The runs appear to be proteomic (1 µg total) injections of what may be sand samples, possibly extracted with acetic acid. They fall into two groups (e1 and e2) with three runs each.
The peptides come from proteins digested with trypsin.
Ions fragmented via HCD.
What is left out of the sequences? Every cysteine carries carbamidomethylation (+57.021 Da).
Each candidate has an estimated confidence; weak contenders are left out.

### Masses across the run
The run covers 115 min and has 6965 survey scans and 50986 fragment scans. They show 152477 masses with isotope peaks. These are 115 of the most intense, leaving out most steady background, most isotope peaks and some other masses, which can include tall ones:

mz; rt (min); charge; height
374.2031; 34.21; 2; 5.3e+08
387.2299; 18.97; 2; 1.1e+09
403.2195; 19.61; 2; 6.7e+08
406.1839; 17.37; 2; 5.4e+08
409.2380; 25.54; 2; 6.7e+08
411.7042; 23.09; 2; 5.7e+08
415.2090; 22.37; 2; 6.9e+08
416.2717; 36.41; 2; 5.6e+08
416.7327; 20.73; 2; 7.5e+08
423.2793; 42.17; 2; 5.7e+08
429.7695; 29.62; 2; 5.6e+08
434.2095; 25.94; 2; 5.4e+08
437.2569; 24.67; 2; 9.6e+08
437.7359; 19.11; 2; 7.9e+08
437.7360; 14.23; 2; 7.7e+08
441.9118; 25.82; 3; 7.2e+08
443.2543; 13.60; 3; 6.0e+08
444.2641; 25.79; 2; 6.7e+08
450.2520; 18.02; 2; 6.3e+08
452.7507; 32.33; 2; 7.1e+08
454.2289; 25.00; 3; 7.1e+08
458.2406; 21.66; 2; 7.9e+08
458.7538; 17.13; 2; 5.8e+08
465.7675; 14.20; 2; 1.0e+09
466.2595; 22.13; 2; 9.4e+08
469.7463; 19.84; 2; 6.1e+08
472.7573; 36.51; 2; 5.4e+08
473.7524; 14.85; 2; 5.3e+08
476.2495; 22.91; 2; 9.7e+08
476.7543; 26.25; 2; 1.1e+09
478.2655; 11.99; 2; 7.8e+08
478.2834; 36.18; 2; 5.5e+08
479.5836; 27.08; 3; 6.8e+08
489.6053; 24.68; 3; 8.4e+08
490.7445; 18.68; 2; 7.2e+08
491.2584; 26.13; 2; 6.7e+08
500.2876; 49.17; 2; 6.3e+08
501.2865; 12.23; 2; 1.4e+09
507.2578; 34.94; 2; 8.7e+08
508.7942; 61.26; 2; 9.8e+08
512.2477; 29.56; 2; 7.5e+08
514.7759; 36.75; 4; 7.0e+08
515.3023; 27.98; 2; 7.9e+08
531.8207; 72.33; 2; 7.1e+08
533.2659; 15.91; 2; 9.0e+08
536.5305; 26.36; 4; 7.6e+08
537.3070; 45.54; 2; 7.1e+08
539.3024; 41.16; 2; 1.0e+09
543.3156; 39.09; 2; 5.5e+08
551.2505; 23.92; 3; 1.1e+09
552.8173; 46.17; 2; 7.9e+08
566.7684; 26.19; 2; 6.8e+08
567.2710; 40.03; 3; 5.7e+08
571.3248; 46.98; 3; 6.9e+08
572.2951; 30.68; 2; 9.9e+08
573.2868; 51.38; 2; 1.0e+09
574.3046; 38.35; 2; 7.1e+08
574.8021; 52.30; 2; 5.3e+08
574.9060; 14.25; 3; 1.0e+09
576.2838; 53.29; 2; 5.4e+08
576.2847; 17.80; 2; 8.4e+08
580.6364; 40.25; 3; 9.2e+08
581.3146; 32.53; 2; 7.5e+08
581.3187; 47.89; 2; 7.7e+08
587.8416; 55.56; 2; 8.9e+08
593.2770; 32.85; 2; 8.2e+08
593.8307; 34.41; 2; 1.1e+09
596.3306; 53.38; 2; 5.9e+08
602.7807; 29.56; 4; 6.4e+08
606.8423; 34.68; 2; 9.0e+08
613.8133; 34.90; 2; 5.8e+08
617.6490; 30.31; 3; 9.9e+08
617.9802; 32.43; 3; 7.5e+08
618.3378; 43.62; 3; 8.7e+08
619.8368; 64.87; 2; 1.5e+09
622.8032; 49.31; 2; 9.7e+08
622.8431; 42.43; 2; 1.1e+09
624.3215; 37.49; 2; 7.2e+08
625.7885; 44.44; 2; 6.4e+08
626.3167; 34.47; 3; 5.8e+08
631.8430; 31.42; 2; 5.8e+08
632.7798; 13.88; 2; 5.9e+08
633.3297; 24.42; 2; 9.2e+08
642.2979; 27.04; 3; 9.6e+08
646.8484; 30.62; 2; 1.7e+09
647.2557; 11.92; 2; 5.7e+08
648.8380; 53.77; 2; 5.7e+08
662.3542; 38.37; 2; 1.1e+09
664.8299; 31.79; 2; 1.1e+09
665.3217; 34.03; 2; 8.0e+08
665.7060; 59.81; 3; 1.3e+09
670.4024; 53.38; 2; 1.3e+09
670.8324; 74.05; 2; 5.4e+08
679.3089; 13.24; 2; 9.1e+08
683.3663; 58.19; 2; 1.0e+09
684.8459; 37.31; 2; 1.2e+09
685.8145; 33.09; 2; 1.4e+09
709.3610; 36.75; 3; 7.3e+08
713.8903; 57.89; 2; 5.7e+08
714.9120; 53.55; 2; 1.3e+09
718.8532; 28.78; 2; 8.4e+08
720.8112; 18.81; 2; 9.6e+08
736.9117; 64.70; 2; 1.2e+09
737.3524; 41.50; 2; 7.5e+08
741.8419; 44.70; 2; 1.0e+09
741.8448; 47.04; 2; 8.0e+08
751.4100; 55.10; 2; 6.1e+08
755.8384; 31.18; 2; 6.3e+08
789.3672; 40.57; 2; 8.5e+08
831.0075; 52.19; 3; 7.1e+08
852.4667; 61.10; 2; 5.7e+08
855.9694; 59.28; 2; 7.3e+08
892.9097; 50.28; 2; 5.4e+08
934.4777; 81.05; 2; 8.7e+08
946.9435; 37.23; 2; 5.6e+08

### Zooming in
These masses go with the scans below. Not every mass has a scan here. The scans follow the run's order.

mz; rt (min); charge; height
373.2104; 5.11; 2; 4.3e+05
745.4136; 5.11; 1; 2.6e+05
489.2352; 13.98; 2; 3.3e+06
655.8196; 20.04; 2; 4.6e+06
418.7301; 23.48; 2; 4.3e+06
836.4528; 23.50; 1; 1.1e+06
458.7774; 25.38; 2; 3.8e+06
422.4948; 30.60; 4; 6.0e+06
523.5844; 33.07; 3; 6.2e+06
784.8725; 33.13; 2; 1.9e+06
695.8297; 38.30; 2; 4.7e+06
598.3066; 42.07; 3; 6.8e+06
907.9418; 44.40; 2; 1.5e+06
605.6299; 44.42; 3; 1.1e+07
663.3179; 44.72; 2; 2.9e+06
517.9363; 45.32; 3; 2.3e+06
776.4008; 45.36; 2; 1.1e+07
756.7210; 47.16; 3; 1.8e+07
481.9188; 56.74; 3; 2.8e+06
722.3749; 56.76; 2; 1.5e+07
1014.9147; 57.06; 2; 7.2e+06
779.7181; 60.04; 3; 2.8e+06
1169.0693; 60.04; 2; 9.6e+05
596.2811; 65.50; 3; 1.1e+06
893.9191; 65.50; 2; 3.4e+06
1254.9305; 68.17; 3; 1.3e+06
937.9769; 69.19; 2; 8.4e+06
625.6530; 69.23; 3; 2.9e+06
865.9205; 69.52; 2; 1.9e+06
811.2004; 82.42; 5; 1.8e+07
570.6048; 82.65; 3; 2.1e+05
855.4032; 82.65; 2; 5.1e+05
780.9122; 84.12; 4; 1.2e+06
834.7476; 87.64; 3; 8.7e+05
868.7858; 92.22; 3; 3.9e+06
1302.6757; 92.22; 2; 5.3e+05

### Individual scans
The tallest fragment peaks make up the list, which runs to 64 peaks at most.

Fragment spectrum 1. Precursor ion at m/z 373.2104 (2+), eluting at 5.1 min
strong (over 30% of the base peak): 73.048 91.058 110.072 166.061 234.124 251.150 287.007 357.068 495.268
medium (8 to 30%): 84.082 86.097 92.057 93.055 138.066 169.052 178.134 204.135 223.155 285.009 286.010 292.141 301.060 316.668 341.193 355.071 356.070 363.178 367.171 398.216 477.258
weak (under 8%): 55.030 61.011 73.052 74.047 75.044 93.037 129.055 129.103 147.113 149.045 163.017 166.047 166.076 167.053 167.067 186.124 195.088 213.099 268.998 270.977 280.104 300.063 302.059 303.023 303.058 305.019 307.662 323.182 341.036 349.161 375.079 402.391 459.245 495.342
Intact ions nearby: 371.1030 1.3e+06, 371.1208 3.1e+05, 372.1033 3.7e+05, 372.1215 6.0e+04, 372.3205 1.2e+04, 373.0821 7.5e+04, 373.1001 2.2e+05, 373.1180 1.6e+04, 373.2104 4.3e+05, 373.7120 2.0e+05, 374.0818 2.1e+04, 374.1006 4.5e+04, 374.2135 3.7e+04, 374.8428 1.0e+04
Proposed sequence: IHPGHGK, 0.99
Peak annotations: 147.113 = y1, 204.135 = y2, 341.193 = y3, 398.216 = y4, 495.268 = y5, 316.668 = y6++, 251.150 = b2, 129.103 = y1-H2O, 186.124 = y2-H2O, 323.182 = y3-H2O, 223.155 = a2, 292.141 = internal HPG, 349.161 = internal PGHG, 84.082 = Imm-K-NH3, 86.097 = Imm-L/I, 110.072 = Imm-H

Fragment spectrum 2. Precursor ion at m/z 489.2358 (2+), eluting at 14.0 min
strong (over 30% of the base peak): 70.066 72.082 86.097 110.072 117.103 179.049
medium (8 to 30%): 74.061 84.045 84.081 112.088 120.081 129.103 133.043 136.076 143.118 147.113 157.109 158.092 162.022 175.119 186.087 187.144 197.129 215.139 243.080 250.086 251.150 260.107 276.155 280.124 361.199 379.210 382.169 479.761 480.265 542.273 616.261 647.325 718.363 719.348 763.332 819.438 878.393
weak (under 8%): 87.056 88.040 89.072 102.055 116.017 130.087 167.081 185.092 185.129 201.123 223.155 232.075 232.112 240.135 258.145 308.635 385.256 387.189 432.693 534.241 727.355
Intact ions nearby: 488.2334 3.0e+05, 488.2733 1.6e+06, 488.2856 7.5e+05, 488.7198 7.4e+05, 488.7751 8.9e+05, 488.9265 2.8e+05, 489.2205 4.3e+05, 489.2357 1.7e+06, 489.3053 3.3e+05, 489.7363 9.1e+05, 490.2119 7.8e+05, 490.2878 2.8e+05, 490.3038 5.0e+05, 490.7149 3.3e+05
Proposed sequence: VCALEEEK, 0.99
Peak annotations: 147.113 = y1, 276.155 = y2, 534.241 = y4, 647.325 = y5, 718.363 = y6, 878.393 = y7, 260.107 = b2, 129.103 = y1-H2O, 130.087 = y1-NH3, 258.145 = y2-H2O, 387.189 = y3-H2O, 232.112 = a2, 72.082 = Imm-V, 84.045 = Imm-E-H2O, 84.081 = Imm-K-NH3, 86.097 = Imm-L/I, 102.055 = Imm-E, 133.043 = Imm-C(cam)

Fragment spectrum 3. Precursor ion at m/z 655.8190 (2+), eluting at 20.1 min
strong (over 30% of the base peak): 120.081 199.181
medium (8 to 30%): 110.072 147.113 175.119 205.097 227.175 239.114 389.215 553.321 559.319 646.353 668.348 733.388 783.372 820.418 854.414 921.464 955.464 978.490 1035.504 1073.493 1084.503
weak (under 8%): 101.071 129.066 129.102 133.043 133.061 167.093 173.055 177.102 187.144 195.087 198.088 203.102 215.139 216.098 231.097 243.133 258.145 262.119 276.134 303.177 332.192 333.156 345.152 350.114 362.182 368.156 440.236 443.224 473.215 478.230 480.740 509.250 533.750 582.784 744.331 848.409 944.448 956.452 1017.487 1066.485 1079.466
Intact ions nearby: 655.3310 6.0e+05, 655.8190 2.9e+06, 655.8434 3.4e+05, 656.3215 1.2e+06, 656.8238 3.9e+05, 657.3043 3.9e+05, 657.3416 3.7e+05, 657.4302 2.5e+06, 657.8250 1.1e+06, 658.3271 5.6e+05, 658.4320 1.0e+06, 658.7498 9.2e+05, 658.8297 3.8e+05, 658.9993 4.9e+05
Proposed sequence: AGFGGTSSSGIGGQK, 0.99
Peak annotations: 147.113 = y1, 332.192 = y3, 389.215 = y4, 559.319 = y6, 646.353 = y7, 733.388 = y8, 820.418 = y9, 921.464 = y10, 978.490 = y11, 1035.504 = y12, 129.066 = b2, 276.134 = b3, 333.156 = b4, 129.102 = y1-H2O, 258.145 = y2-NH3, 480.740 = y11-H2O++, 1017.487 = y12-H2O, 509.250 = y12-H2O++, 582.784 = y13-H2O++, 473.215 = b6-H2O, 101.071 = a2, 177.102 = internal GF-CO, 198.088 = internal GGT-H2O, 205.097 = internal GF, 216.098 = internal GGT, 262.119 = internal GFG, 120.081 = Imm-F

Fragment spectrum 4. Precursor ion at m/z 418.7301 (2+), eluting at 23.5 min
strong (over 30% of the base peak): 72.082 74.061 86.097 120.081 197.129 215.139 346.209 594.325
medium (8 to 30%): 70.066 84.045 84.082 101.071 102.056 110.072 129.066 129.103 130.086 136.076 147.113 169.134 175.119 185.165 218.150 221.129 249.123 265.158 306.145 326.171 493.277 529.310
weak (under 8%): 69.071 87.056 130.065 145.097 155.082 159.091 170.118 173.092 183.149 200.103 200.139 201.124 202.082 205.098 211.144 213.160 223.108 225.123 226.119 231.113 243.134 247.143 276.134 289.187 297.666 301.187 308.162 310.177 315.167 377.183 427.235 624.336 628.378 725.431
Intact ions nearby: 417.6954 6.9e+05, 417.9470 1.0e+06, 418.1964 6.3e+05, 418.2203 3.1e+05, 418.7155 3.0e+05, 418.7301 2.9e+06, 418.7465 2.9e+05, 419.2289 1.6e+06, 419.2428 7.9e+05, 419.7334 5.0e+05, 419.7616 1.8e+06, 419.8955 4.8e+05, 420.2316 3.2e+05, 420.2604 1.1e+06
Proposed sequence: EITFGAAK, 0.99
Peak annotations: 147.113 = y1, 218.150 = y2, 289.187 = y3, 346.209 = y4, 493.277 = y5, 247.143 = y5++, 594.325 = y6, 297.666 = y6++, 243.134 = b2, 129.103 = y1-H2O, 130.086 = y1-NH3, 200.139 = y2-H2O, 201.124 = y2-NH3, 225.123 = b2-H2O, 326.171 = b3-H2O, 102.056 = a1, 215.139 = a2, 101.071 = internal GA-CO, 129.066 = internal GA, 200.103 = internal GAA, 205.098 = internal FG, 221.129 = internal TF-CO, 231.113 = internal TF-H2O, 249.123 = internal TF, 276.134 = internal FGA, 306.145 = internal TFG, 377.183 = internal TFGA, 74.061 = Imm-T, 84.045 = Imm-E-H2O, 84.082 = Imm-K-NH3, 86.097 = Imm-L/I, 120.081 = Imm-F

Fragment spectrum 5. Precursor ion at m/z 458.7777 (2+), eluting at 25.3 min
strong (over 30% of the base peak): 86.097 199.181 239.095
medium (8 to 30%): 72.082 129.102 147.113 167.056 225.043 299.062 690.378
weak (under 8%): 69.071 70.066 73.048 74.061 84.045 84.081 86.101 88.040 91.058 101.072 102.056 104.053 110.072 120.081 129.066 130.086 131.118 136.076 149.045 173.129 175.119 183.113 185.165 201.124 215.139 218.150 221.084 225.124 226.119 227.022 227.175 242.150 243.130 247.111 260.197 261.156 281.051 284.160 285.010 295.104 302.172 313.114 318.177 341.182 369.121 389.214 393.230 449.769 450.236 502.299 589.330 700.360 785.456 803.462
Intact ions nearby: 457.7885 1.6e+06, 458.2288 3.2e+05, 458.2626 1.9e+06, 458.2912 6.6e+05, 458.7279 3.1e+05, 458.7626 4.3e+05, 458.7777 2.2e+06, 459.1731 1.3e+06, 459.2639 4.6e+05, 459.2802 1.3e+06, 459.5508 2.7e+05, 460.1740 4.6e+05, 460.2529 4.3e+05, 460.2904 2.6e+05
Proposed sequence: LLTSLAGNK, 0.99
Peak annotations: 147.113 = y1, 261.156 = y2, 318.177 = y3, 389.214 = y4, 502.299 = y5, 589.330 = y6, 690.378 = y7, 803.462 = y8, 227.175 = b2, 129.102 = y1-H2O, 130.086 = y1-NH3, 785.456 = y8-H2O, 393.230 = y8-H2O++, 199.181 = a2, 449.769 = precursor-H2O++, 101.072 = internal AG-CO, 129.066 = internal AG, 173.129 = internal SL-CO, 183.113 = internal SL-H2O, 201.124 = internal SL, 215.139 = internal LT, 242.150 = internal LAG, 284.160 = internal LTS-H2O, 302.172 = internal LTS, 74.061 = Imm-T, 84.081 = Imm-K-NH3, 86.097 = Imm-L/I

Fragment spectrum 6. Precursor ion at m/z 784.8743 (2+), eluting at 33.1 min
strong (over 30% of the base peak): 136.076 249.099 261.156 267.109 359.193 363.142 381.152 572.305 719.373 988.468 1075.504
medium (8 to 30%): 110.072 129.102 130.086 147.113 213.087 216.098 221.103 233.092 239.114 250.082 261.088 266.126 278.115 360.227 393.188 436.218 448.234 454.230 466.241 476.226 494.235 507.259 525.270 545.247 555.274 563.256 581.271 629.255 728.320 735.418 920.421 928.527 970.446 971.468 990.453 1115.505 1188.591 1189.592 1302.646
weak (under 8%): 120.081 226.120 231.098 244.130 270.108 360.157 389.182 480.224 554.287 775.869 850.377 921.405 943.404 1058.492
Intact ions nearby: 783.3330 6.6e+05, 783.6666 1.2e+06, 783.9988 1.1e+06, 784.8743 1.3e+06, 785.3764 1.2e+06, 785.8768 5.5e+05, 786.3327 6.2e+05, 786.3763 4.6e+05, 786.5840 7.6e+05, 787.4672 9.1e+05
Proposed sequence: EHNISPGDFPDVNK, 0.99
Peak annotations: 147.113 = y1, 261.156 = y2, 360.227 = y3, 572.305 = y5, 719.373 = y6, 988.468 = y9, 1075.504 = y10, 1188.591 = y11, 1302.646 = y12, 267.109 = b2, 381.152 = b3, 494.235 = b4, 581.271 = b5, 850.377 = b8, 129.102 = y1-H2O, 130.086 = y1-NH3, 244.130 = y2-NH3, 554.287 = y5-H2O, 555.274 = y5-NH3, 1058.492 = y10-NH3, 249.099 = b2-H2O, 363.142 = b3-H2O, 476.226 = b4-H2O, 563.256 = b5-H2O, 239.114 = a2, 466.241 = a4, 775.869 = precursor-H2O++, 213.087 = internal PD, 270.108 = internal PGD, 360.157 = internal DFP, 629.255 = internal PGDFPD, 110.072 = Imm-H, 120.081 = Imm-F, 1189.592 = y11 13C

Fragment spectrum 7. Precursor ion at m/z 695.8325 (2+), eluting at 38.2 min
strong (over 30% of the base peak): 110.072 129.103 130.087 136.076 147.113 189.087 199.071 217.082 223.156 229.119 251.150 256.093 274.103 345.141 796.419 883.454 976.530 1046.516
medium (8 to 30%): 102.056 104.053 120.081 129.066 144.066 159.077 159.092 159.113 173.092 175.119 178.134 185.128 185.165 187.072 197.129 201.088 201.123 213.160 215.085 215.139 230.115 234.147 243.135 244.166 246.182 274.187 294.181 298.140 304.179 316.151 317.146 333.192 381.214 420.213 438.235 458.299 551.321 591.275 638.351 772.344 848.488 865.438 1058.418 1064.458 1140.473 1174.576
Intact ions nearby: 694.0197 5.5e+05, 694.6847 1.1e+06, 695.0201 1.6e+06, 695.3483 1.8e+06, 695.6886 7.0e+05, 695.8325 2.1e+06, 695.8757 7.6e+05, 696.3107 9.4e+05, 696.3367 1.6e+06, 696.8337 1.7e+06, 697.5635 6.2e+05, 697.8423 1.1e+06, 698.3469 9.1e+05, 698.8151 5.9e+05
Proposed sequence: DTGAYSGTSLGSFK, 0.99
Peak annotations: 147.113 = y1, 294.181 = y2, 381.214 = y3, 438.235 = y4, 551.321 = y5, 638.351 = y6, 796.419 = y8, 883.454 = y9, 1046.516 = y10, 1174.576 = y12, 217.082 = b2, 274.103 = b3, 345.141 = b4, 129.103 = y1-H2O, 130.087 = y1-NH3, 865.438 = y9-H2O, 199.071 = b2-H2O, 256.093 = b3-H2O, 189.087 = a2, 317.146 = a4, 129.066 = internal GA, 159.077 = internal TG, 201.123 = internal SL, 230.115 = internal TGA, 120.081 = Imm-F, 136.076 = Imm-Y

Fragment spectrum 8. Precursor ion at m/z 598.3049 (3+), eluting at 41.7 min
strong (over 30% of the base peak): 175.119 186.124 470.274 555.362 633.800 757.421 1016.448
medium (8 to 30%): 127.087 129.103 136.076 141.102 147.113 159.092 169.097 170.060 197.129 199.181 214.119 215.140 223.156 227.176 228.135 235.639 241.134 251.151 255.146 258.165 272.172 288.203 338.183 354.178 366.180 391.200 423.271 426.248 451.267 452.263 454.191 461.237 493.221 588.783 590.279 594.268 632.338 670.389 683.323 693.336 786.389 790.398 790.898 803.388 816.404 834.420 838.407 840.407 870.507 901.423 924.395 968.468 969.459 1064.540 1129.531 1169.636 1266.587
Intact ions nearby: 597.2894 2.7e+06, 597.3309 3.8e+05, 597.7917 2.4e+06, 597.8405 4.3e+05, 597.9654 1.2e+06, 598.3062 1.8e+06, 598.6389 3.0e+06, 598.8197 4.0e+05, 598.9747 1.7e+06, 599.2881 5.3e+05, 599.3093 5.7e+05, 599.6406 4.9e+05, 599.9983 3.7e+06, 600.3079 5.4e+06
Proposed sequence: NVLTVHIDDGMQPTPR, 0.99
Peak annotations: 175.119 = y1, 272.172 = y2, 470.274 = y4, 235.639 = y4++, 786.389 = y7, 901.423 = y8, 1016.448 = y9, 1129.531 = y10, 1266.587 = y11, 633.800 = y11++, 790.398 = y14++, 214.119 = b2, 1064.540 = b10, 255.146 = y2-NH3, 452.263 = y4-H2O, 186.124 = a2, 338.183 = internal TVH, 366.180 = internal HID, 451.267 = internal LTVH, 790.898 = y14++ 13C

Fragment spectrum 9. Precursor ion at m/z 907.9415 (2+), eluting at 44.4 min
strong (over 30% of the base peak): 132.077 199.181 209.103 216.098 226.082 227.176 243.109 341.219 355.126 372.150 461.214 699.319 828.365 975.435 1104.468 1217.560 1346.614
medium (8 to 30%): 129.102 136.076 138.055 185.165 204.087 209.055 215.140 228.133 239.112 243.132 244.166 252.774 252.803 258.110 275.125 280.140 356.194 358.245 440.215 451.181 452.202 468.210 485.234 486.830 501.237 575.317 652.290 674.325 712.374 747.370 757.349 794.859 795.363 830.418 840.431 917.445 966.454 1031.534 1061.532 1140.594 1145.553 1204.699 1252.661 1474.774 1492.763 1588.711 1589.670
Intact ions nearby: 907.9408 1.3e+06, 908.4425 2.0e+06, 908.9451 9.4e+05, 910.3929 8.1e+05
Proposed sequence: LLNQELEFETHHAAY, 0.99
Peak annotations: 461.214 = y4, 699.319 = y6, 828.365 = y7, 975.435 = y8, 1104.468 = y9, 1217.560 = y10, 1346.614 = y11, 1588.711 = y13, 794.859 = y13++, 227.176 = b2, 341.219 = b3, 840.431 = b7, 199.181 = a2, 280.140 = internal HAA, 356.194 = internal LNQ, 372.150 = internal NQE, 485.234 = internal LNQE, 136.076 = Imm-Y, 795.363 = y13++ 13C

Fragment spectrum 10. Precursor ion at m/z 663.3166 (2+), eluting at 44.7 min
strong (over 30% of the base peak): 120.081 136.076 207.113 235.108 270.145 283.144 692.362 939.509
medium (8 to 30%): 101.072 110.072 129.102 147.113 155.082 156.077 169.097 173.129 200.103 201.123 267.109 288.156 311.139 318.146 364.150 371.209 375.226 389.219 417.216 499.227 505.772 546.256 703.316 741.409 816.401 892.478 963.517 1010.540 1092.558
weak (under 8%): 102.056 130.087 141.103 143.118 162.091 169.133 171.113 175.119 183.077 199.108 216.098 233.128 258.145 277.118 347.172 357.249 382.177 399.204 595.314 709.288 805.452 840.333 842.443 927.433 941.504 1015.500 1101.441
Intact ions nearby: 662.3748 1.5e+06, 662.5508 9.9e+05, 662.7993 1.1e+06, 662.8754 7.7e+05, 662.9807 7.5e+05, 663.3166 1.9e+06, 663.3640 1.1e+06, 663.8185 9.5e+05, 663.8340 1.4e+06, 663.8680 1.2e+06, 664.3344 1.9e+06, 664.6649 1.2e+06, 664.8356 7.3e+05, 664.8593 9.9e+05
Proposed sequence: YFAQIGFSQQH, 0.85
Peak annotations: 156.077 = y1, 499.227 = y4, 703.316 = y6, 816.401 = y7, 1015.500 = y9, 311.139 = b2, 382.177 = b3, 267.109 = y2-NH3, 927.433 = y8-NH3, 283.144 = a2, 347.172 = internal FAQ, 101.072 = Imm-Q, 110.072 = Imm-H, 120.081 = Imm-F, 136.076 = Imm-Y

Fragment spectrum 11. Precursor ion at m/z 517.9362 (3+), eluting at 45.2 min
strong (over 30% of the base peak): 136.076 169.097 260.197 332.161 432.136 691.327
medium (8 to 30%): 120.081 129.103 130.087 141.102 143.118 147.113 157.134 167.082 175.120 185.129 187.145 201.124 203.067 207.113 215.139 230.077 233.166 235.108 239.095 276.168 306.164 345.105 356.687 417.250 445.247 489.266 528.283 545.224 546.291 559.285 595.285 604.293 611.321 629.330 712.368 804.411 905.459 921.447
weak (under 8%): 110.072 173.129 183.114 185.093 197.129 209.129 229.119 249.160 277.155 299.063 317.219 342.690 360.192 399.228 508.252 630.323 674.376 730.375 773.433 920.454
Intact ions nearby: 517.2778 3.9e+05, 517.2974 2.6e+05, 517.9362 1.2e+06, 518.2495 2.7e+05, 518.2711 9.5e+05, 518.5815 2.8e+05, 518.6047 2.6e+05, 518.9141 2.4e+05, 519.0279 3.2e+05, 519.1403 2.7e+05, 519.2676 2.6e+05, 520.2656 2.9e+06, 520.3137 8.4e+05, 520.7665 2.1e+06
Proposed sequence: PAYLTTTLSDNDLK, 0.99
Peak annotations: 147.113 = y1, 260.197 = y2, 489.266 = y4, 604.293 = y5, 691.327 = y6, 804.411 = y7, 905.459 = y8, 169.097 = b2, 332.161 = b3, 445.247 = b4, 546.291 = b5, 129.103 = y1-H2O, 130.087 = y1-NH3, 528.283 = b5-H2O, 629.330 = b6-H2O, 730.375 = b7-H2O, 141.102 = a2, 417.250 = a4, 173.129 = internal LS-CO, 183.114 = internal LS-H2O, 187.145 = internal LT-CO, 197.129 = internal LT-H2O, 201.124 = internal LS, 203.067 = internal SD, 207.113 = internal AY-CO, 215.139 = internal LT, 229.119 = internal DL, 230.077 = internal DN, 235.108 = internal AY, 249.160 = internal YL-CO, 277.155 = internal YL, 345.105 = internal DND, 432.136 = internal SDND, 136.076 = Imm-Y

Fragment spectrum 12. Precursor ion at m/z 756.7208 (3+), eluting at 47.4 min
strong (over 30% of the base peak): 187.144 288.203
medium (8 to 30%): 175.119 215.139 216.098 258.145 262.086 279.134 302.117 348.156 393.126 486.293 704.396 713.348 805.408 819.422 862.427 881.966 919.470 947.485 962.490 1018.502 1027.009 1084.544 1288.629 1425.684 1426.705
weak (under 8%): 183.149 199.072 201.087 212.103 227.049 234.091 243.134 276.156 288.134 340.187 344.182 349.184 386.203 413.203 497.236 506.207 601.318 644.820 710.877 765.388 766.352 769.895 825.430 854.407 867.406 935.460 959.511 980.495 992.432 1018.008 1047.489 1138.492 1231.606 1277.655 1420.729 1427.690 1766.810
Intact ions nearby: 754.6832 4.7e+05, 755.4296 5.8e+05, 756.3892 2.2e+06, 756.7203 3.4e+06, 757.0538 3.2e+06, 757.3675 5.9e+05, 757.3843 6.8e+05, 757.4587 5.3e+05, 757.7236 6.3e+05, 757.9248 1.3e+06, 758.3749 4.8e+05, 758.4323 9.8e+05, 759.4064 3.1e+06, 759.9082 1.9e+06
Proposed sequence: TCMIIASAPNHITGTVDPIEK, 0.90
Peak annotations: 276.156 = y2, 486.293 = y4, 601.318 = y5, 959.511 = y9, 1420.729 = y13, 710.877 = y13++, 825.430 = y16++, 881.966 = y17++, 262.086 = b2, 393.126 = b3, 506.207 = b4, 258.145 = y2-H2O, 234.091 = a2
Likely interfering peptide: TIESLNALHGFHQDTTVDLR [z=3] - 175.119 = y1, 215.139 = b2, 288.203 = y2, 344.182 = b3, 704.396 = y6, 819.422 = y7, 947.485 = y8, 1084.544 = y9, 1231.606 = y10, 1288.629 = y11, 1425.684 = y12

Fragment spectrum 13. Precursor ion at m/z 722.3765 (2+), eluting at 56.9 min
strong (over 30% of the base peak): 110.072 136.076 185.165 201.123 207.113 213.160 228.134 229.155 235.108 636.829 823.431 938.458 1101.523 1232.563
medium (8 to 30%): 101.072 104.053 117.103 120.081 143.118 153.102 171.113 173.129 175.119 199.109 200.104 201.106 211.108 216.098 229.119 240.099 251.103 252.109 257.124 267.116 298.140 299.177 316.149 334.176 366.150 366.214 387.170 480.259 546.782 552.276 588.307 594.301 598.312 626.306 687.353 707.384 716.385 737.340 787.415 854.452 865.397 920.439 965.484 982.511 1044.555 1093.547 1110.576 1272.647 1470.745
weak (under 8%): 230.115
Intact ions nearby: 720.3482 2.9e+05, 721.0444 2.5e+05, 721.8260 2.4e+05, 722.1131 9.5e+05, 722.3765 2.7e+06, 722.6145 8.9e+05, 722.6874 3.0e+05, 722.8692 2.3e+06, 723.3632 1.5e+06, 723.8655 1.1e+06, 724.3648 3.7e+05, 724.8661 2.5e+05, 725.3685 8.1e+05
Proposed sequence: YAVQQFLNNHPL, 0.99
Peak annotations: 229.155 = y2, 366.214 = y3, 480.259 = y4, 594.301 = y5, 707.384 = y6, 854.452 = y7, 982.511 = y8, 1110.576 = y9, 235.108 = b2, 334.176 = b3, 965.484 = y8-NH3, 1093.547 = y9-NH3, 207.113 = a2, 366.150 = internal NNH, 101.072 = Imm-Q, 110.072 = Imm-H, 120.081 = Imm-F, 136.076 = Imm-Y

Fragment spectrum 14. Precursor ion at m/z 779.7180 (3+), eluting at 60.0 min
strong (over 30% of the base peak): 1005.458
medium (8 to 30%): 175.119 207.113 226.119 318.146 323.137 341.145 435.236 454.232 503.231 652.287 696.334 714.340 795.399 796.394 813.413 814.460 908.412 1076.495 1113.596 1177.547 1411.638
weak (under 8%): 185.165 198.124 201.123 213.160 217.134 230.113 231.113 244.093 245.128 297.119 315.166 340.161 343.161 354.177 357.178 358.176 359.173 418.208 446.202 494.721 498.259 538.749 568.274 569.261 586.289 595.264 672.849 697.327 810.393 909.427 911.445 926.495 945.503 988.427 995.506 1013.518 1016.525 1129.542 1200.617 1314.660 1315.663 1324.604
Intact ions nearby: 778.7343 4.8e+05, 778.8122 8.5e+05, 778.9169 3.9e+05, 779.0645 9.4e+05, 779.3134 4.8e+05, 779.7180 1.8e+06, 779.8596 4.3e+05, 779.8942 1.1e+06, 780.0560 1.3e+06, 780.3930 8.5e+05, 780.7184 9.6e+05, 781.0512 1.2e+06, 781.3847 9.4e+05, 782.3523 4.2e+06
Proposed sequence: QTQIDQVLSFTAPQQGCPYR, 0.99
Peak annotations: 175.119 = y1, 435.236 = y3, 595.264 = y4, 652.287 = y5, 908.412 = y7, 1005.458 = y8, 503.231 = y8++, 1076.495 = y9, 538.749 = y9++, 1177.547 = y10, 1324.604 = y11, 1411.638 = y12, 230.113 = b2, 358.176 = b3, 586.289 = b5, 714.340 = b6, 813.413 = b7, 926.495 = b8, 1013.518 = b9, 418.208 = y3-NH3, 988.427 = y8-NH3, 494.721 = y8-NH3++, 340.161 = b3-H2O, 341.145 = b3-NH3, 454.232 = b4-NH3, 568.274 = b5-H2O, 569.261 = b5-NH3, 696.334 = b6-H2O, 697.327 = b6-NH3, 795.399 = b7-H2O, 796.394 = b7-NH3, 995.506 = b9-H2O, 1314.660 = b12-H2O, 1315.663 = b12-NH3, 185.165 = internal VL-CO, 198.124 = internal PQ-CO, 201.123 = internal LS, 213.160 = internal VL, 226.119 = internal PQ, 244.093 = internal DQ, 343.161 = internal DQV, 354.177 = internal PQQ, 357.178 = internal QID

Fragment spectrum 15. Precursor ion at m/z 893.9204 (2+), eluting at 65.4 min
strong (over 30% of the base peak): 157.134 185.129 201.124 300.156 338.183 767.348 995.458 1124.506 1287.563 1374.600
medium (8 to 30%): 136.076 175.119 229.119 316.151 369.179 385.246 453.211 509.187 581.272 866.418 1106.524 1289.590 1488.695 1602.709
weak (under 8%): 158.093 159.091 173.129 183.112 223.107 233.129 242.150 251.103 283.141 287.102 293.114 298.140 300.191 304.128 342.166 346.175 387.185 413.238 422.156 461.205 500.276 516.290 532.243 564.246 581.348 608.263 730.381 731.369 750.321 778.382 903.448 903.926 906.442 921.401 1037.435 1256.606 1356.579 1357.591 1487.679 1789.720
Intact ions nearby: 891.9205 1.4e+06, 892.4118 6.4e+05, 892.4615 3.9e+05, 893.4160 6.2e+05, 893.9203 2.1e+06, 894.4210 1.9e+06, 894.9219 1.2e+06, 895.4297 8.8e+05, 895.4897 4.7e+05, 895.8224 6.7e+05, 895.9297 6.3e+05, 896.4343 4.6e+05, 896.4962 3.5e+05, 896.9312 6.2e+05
Proposed sequence: ALDISYEEVWQDYR, 0.99
Peak annotations: 175.119 = y1, 338.183 = y2, 453.211 = y3, 581.272 = y4, 767.348 = y5, 866.418 = y6, 995.458 = y7, 1124.506 = y8, 1287.563 = y9, 1374.600 = y10, 1487.679 = y11, 1602.709 = y12, 185.129 = b2, 300.156 = b3, 413.238 = b4, 500.276 = b5, 158.093 = y1-NH3, 564.246 = y4-NH3, 750.321 = y5-NH3, 1356.579 = y10-H2O, 157.134 = a2, 385.246 = a4, 173.129 = internal IS-CO, 183.112 = internal IS-H2O, 201.124 = internal IS, 223.107 = internal SY-CO, 229.119 = internal LD, 251.103 = internal SY, 293.114 = internal YE, 298.140 = internal DIS-H2O, 316.151 = internal DIS, 422.156 = internal YEE, 509.187 = internal SYEE, 136.076 = Imm-Y, 159.091 = Imm-W, 1357.591 = y10-H2O 13C, 1488.695 = y11 13C

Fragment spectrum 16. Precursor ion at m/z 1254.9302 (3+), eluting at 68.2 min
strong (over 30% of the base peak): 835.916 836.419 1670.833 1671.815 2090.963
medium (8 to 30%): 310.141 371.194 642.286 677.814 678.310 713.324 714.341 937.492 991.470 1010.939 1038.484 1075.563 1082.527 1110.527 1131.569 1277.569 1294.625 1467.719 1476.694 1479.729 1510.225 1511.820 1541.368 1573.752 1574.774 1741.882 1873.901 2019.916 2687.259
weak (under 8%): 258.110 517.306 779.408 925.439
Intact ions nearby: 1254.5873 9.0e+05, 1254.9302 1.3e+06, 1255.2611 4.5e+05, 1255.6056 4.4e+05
Proposed sequence: MIEQLEAGTHPFIMCNFAPPDMVGHTGVYEAAVK selected as M+2, 0.90
Peak annotations: 517.306 = y5, 937.492 = y9, 1131.569 = y11, 1476.694 = y14, 1573.752 = y15, 1670.833 = y16, 835.916 = y16++, 1741.882 = y17, 1110.527 = b10, 677.814 = b12++, 1467.719 = b13, 2019.916 = b17, 2090.963 = b18, 2687.259 = b24, 1082.527 = a10, 258.110 = internal EQ, 310.141 = internal PPD, 371.194 = internal IEQ, 678.310 = b12++ 13C, 836.419 = y16++ 13C

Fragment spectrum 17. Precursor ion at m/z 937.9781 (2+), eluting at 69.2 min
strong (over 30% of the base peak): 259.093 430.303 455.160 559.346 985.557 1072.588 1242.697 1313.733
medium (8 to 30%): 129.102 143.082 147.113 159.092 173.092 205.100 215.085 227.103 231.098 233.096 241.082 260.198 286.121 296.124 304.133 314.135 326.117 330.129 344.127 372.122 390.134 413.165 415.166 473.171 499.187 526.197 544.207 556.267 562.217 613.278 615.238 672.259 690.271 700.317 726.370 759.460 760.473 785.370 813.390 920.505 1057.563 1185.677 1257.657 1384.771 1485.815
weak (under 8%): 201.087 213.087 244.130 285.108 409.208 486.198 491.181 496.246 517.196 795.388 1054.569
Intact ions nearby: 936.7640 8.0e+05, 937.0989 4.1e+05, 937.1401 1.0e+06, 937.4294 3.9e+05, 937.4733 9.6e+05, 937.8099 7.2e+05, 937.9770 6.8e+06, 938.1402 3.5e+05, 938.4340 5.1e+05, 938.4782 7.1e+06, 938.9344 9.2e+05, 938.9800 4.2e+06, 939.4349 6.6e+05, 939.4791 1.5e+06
Proposed sequence: EEMTAAGLSPESIEGILK, 0.99
Peak annotations: 147.113 = y1, 260.198 = y2, 430.303 = y4, 559.346 = y5, 759.460 = y7, 985.557 = y9, 1072.588 = y10, 1185.677 = y11, 1242.697 = y12, 1313.733 = y13, 1384.771 = y14, 1485.815 = y15, 259.093 = b2, 390.134 = b3, 491.181 = b4, 562.217 = b5, 690.271 = b7, 129.102 = y1-H2O, 241.082 = b2-H2O, 372.122 = b3-H2O, 473.171 = b4-H2O, 544.207 = b5-H2O, 231.098 = a2, 143.082 = internal AA, 173.092 = internal TA, 205.100 = internal MT-CO, 215.085 = internal MT-H2O, 227.103 = internal PE, 233.096 = internal MT, 244.130 = internal TAA, 286.121 = internal MTA-H2O, 296.124 = internal SPE-H2O, 304.133 = internal MTA, 314.135 = internal SPE

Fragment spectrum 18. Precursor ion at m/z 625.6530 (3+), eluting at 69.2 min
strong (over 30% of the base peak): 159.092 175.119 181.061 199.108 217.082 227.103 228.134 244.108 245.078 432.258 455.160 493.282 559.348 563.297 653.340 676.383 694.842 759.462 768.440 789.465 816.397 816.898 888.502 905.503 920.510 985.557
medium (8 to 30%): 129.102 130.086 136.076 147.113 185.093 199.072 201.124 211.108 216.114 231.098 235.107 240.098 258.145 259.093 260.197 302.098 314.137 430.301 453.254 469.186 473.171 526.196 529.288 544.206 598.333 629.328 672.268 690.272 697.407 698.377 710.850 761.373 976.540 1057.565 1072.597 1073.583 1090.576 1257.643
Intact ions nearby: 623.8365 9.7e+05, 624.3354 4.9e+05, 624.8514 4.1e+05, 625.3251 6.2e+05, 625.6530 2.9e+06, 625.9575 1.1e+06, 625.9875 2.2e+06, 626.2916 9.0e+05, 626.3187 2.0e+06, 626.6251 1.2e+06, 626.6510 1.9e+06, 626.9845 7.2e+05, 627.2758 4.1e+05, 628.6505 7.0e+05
The same neutral mass as scan 17, in a different charge state and at about the same time. Shared peaks include scan 17's b7, y1, y2, y4, y5, y7, y9 and y10.
Proposed sequence: EEMTAAGLSPESIEGILK, 0.99
Peak annotations: 147.113 = y1, 260.197 = y2, 430.301 = y4, 559.348 = y5, 759.462 = y7, 888.502 = y8, 985.557 = y9, 493.282 = y9++, 1072.597 = y10, 259.093 = b2, 690.272 = b7, 129.102 = y1-H2O, 130.086 = y1-NH3, 473.171 = b4-H2O, 544.206 = b5-H2O, 672.268 = b7-H2O, 231.098 = a2, 258.145 = internal GLS, 314.137 = internal SPE
Likely interfering peptide: VQQTDSQNAHAVFYLR [z=3] - 175.119 = y1, 228.134 = b2, 598.333 = y4, 697.407 = y5, 768.440 = y6, 905.503 = y7, 976.540 = y8, 1090.576 = y9

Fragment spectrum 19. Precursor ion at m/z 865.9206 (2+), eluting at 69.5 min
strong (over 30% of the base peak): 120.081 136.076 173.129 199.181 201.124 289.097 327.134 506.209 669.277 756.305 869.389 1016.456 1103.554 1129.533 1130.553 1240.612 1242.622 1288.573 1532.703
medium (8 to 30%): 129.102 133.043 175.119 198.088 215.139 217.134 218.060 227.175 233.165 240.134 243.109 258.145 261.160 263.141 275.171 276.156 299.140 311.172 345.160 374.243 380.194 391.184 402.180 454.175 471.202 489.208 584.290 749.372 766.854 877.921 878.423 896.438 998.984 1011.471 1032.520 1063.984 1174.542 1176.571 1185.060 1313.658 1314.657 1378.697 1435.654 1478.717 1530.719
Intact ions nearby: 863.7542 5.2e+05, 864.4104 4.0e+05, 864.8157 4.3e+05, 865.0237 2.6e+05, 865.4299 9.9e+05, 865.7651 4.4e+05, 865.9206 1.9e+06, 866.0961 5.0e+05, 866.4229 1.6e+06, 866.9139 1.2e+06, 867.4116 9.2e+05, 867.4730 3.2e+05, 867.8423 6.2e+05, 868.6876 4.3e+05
Proposed sequence: SLGCALLFISYDDEK, 0.99
Peak annotations: 276.156 = y2, 391.184 = y3, 506.209 = y4, 669.277 = y5, 756.305 = y6, 869.389 = y7, 1016.456 = y8, 1129.533 = y9, 1242.622 = y10, 1313.658 = y11, 1530.719 = y13, 201.124 = b2, 258.145 = b3, 489.208 = b5, 129.102 = y1-H2O, 240.134 = b3-H2O, 471.202 = b5-H2O, 584.290 = b6-H2O, 173.129 = a2, 218.060 = internal GC, 233.165 = internal LF-CO, 261.160 = internal LF, 289.097 = internal GCA, 345.160 = internal CAL, 374.243 = internal LLF, 402.180 = internal LGCA, 120.081 = Imm-F, 133.043 = Imm-C(cam), 136.076 = Imm-Y, 1314.657 = y11 13C
Likely interfering peptide: LLNQELEFETHHAAYFYEAIR [z=3] - 175.119 = y1, 227.175 = b2, 1032.520 = y8, 1103.554 = y9, 1240.612 = y10, 1478.717 = y12

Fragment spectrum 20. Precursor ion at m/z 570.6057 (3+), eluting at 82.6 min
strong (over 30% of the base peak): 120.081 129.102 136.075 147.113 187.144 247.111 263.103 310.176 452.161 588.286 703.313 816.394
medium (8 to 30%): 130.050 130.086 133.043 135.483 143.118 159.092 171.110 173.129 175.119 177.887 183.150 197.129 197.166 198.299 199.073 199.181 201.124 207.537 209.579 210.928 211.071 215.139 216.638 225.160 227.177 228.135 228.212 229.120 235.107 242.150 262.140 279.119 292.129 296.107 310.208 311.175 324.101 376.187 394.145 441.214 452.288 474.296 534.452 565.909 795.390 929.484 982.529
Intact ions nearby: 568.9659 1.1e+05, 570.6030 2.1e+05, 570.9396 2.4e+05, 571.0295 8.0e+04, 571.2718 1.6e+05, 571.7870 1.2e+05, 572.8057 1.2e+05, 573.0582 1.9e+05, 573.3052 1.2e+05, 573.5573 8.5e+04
Proposed sequence: CYQLSELIDFMYK, 0.99
Peak annotations: 147.113 = y1, 310.176 = y2, 441.214 = y3, 588.286 = y4, 703.313 = y5, 816.394 = y6, 929.484 = y7, 324.101 = b2, 452.161 = b3, 129.102 = y1-H2O, 130.086 = y1-NH3, 133.043 = a1, 296.107 = a2, 173.129 = internal LS-CO, 199.181 = internal LI-CO, 201.124 = internal LS, 227.177 = internal LI, 229.120 = internal ID, 235.107 = internal DF-CO, 242.150 = internal QL, 263.103 = internal DF, 279.119 = internal FM, 292.129 = internal YQ, 376.187 = internal IDF, 394.145 = internal DFM, 120.081 = Imm-F, 136.075 = Imm-Y

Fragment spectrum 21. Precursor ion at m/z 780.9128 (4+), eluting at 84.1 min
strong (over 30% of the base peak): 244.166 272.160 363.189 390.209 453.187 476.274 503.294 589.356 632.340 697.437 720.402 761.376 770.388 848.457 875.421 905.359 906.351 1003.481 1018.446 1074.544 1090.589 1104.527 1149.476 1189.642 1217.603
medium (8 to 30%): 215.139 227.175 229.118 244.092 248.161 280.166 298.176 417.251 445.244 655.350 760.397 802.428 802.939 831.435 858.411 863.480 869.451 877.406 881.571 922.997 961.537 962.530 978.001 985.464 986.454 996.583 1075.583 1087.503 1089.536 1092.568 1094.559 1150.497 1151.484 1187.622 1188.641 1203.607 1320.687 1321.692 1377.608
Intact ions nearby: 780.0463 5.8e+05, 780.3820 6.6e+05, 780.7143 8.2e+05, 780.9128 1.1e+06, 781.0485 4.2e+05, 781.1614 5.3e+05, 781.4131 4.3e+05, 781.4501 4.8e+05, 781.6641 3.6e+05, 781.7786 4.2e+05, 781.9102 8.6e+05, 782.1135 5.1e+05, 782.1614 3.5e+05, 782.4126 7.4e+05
Proposed sequence: SIAPSLFPALHPIDWSGIITQNEELSQR selected as M+1, 0.90
Peak annotations: 390.209 = y3, 503.294 = y4, 632.340 = y5, 761.376 = y6, 875.421 = y7, 1003.481 = y8, 1104.527 = y9, 1217.603 = y10, 272.160 = b3, 985.464 = y8-H2O, 986.454 = y8-NH3, 1087.503 = y9-NH3, 244.166 = a3, 280.166 = internal PSL-H2O, 298.176 = internal PSL, 445.244 = internal PSLF

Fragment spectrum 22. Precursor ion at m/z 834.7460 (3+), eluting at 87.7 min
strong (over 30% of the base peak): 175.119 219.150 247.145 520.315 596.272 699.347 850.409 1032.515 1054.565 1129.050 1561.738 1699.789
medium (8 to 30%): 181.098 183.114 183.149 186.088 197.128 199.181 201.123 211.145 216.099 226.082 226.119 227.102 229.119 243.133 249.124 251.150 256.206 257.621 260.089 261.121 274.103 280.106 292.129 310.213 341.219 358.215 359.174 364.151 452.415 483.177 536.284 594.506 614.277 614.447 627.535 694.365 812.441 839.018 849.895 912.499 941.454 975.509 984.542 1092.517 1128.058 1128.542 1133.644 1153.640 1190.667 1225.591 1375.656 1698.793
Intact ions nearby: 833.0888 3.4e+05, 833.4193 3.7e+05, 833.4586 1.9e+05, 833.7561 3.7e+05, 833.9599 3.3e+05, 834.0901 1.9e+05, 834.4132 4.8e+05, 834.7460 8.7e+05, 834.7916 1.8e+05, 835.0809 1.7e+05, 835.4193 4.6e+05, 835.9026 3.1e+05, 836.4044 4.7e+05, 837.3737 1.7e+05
Proposed sequence: VFASGDILHWDDLGYLYFVDR selected as M+1, 0.99
Peak annotations: 175.119 = y1, 536.284 = y4, 699.347 = y5, 812.441 = y6, 975.509 = y7, 1032.515 = y8, 1375.656 = y11, 1561.738 = y12, 1698.793 = y13, 849.895 = y13++, 1092.517 = y18++, 1128.058 = y19++, 247.145 = b2, 219.150 = a2, 216.099 = internal ASG, 260.089 = internal SGD, 1699.789 = y13 13C

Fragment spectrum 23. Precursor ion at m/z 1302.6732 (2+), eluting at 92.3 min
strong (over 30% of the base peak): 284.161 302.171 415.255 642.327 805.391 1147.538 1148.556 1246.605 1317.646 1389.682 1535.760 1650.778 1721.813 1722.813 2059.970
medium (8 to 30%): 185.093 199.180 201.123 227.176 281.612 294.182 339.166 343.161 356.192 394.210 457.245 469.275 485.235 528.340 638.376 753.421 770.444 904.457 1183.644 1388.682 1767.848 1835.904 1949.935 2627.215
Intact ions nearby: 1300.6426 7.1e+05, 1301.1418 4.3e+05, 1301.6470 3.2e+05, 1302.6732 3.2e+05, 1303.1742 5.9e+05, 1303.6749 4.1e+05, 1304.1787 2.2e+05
Proposed sequence: TTVLLQNIADFAAVNEVYGQYFK, 0.99
Peak annotations: 294.182 = y2, 457.245 = y3, 642.327 = y5, 805.391 = y6, 904.457 = y7, 1147.538 = y9, 1246.605 = y10, 1317.646 = y11, 1388.682 = y12, 1535.760 = y13, 1650.778 = y14, 1721.813 = y15, 302.171 = b3, 415.255 = b4, 528.340 = b5, 770.444 = b7, 2059.970 = y18-NH3, 185.093 = b2-H2O, 284.161 = b3-H2O, 753.421 = b7-NH3, 199.180 = internal LL-CO, 201.123 = internal TV, 227.176 = internal LL, 343.161 = internal VNE, 356.192 = internal LQN, 469.275 = internal LLQN, 1389.682 = y12 13C, 1722.813 = y15 13C

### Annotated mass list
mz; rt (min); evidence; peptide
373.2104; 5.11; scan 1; IHPGHGK
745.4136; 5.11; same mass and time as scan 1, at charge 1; IHPGHGK
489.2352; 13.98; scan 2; VCALEEEK
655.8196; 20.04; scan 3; AGFGGTSSSGIGGQK
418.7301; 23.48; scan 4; EITFGAAK
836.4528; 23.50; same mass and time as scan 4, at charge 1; EITFGAAK
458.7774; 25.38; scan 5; LLTSLAGNK
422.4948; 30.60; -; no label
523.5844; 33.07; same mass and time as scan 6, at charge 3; EHNISPGDFPDVNK
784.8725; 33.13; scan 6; EHNISPGDFPDVNK
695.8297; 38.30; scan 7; DTGAYSGTSLGSFK
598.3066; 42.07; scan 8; NVLTVHIDDGMQPTPR
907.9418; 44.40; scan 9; LLNQELEFETHHAAY
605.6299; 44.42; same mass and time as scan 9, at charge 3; LLNQELEFETHHAAY
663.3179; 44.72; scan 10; YFAQIGFSQQH
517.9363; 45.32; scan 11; PAYLTTTLSDNDLK
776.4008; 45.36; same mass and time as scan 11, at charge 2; PAYLTTTLSDNDLK
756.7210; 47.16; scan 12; TCMIIASAPNHITGTVDPIEK
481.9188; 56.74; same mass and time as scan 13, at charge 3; YAVQQFLNNHPL
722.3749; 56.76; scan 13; YAVQQFLNNHPL
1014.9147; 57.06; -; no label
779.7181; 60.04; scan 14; QTQIDQVLSFTAPQQGCPYR
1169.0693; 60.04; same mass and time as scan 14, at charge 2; QTQIDQVLSFTAPQQGCPYR
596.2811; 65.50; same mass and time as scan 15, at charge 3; ALDISYEEVWQDYR
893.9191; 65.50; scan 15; ALDISYEEVWQDYR
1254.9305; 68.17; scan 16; MIEQLEAGTHPFIMCNFAPPDMVGHTGVYEAAVK selected as M+2
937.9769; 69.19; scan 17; EEMTAAGLSPESIEGILK
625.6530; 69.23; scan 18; EEMTAAGLSPESIEGILK
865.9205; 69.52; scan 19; SLGCALLFISYDDEK
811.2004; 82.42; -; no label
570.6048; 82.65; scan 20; CYQLSELIDFMYK
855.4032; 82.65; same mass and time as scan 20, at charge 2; CYQLSELIDFMYK
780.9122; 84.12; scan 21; SIAPSLFPALHPIDWSGIITQNEELSQR selected as M+1
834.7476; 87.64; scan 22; VFASGDILHWDDLGYLYFVDR selected as M+1
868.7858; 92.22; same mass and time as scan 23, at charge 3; TTVLLQNIADFAAVNEVYGQYFK
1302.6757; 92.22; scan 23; TTVLLQNIADFAAVNEVYGQYFK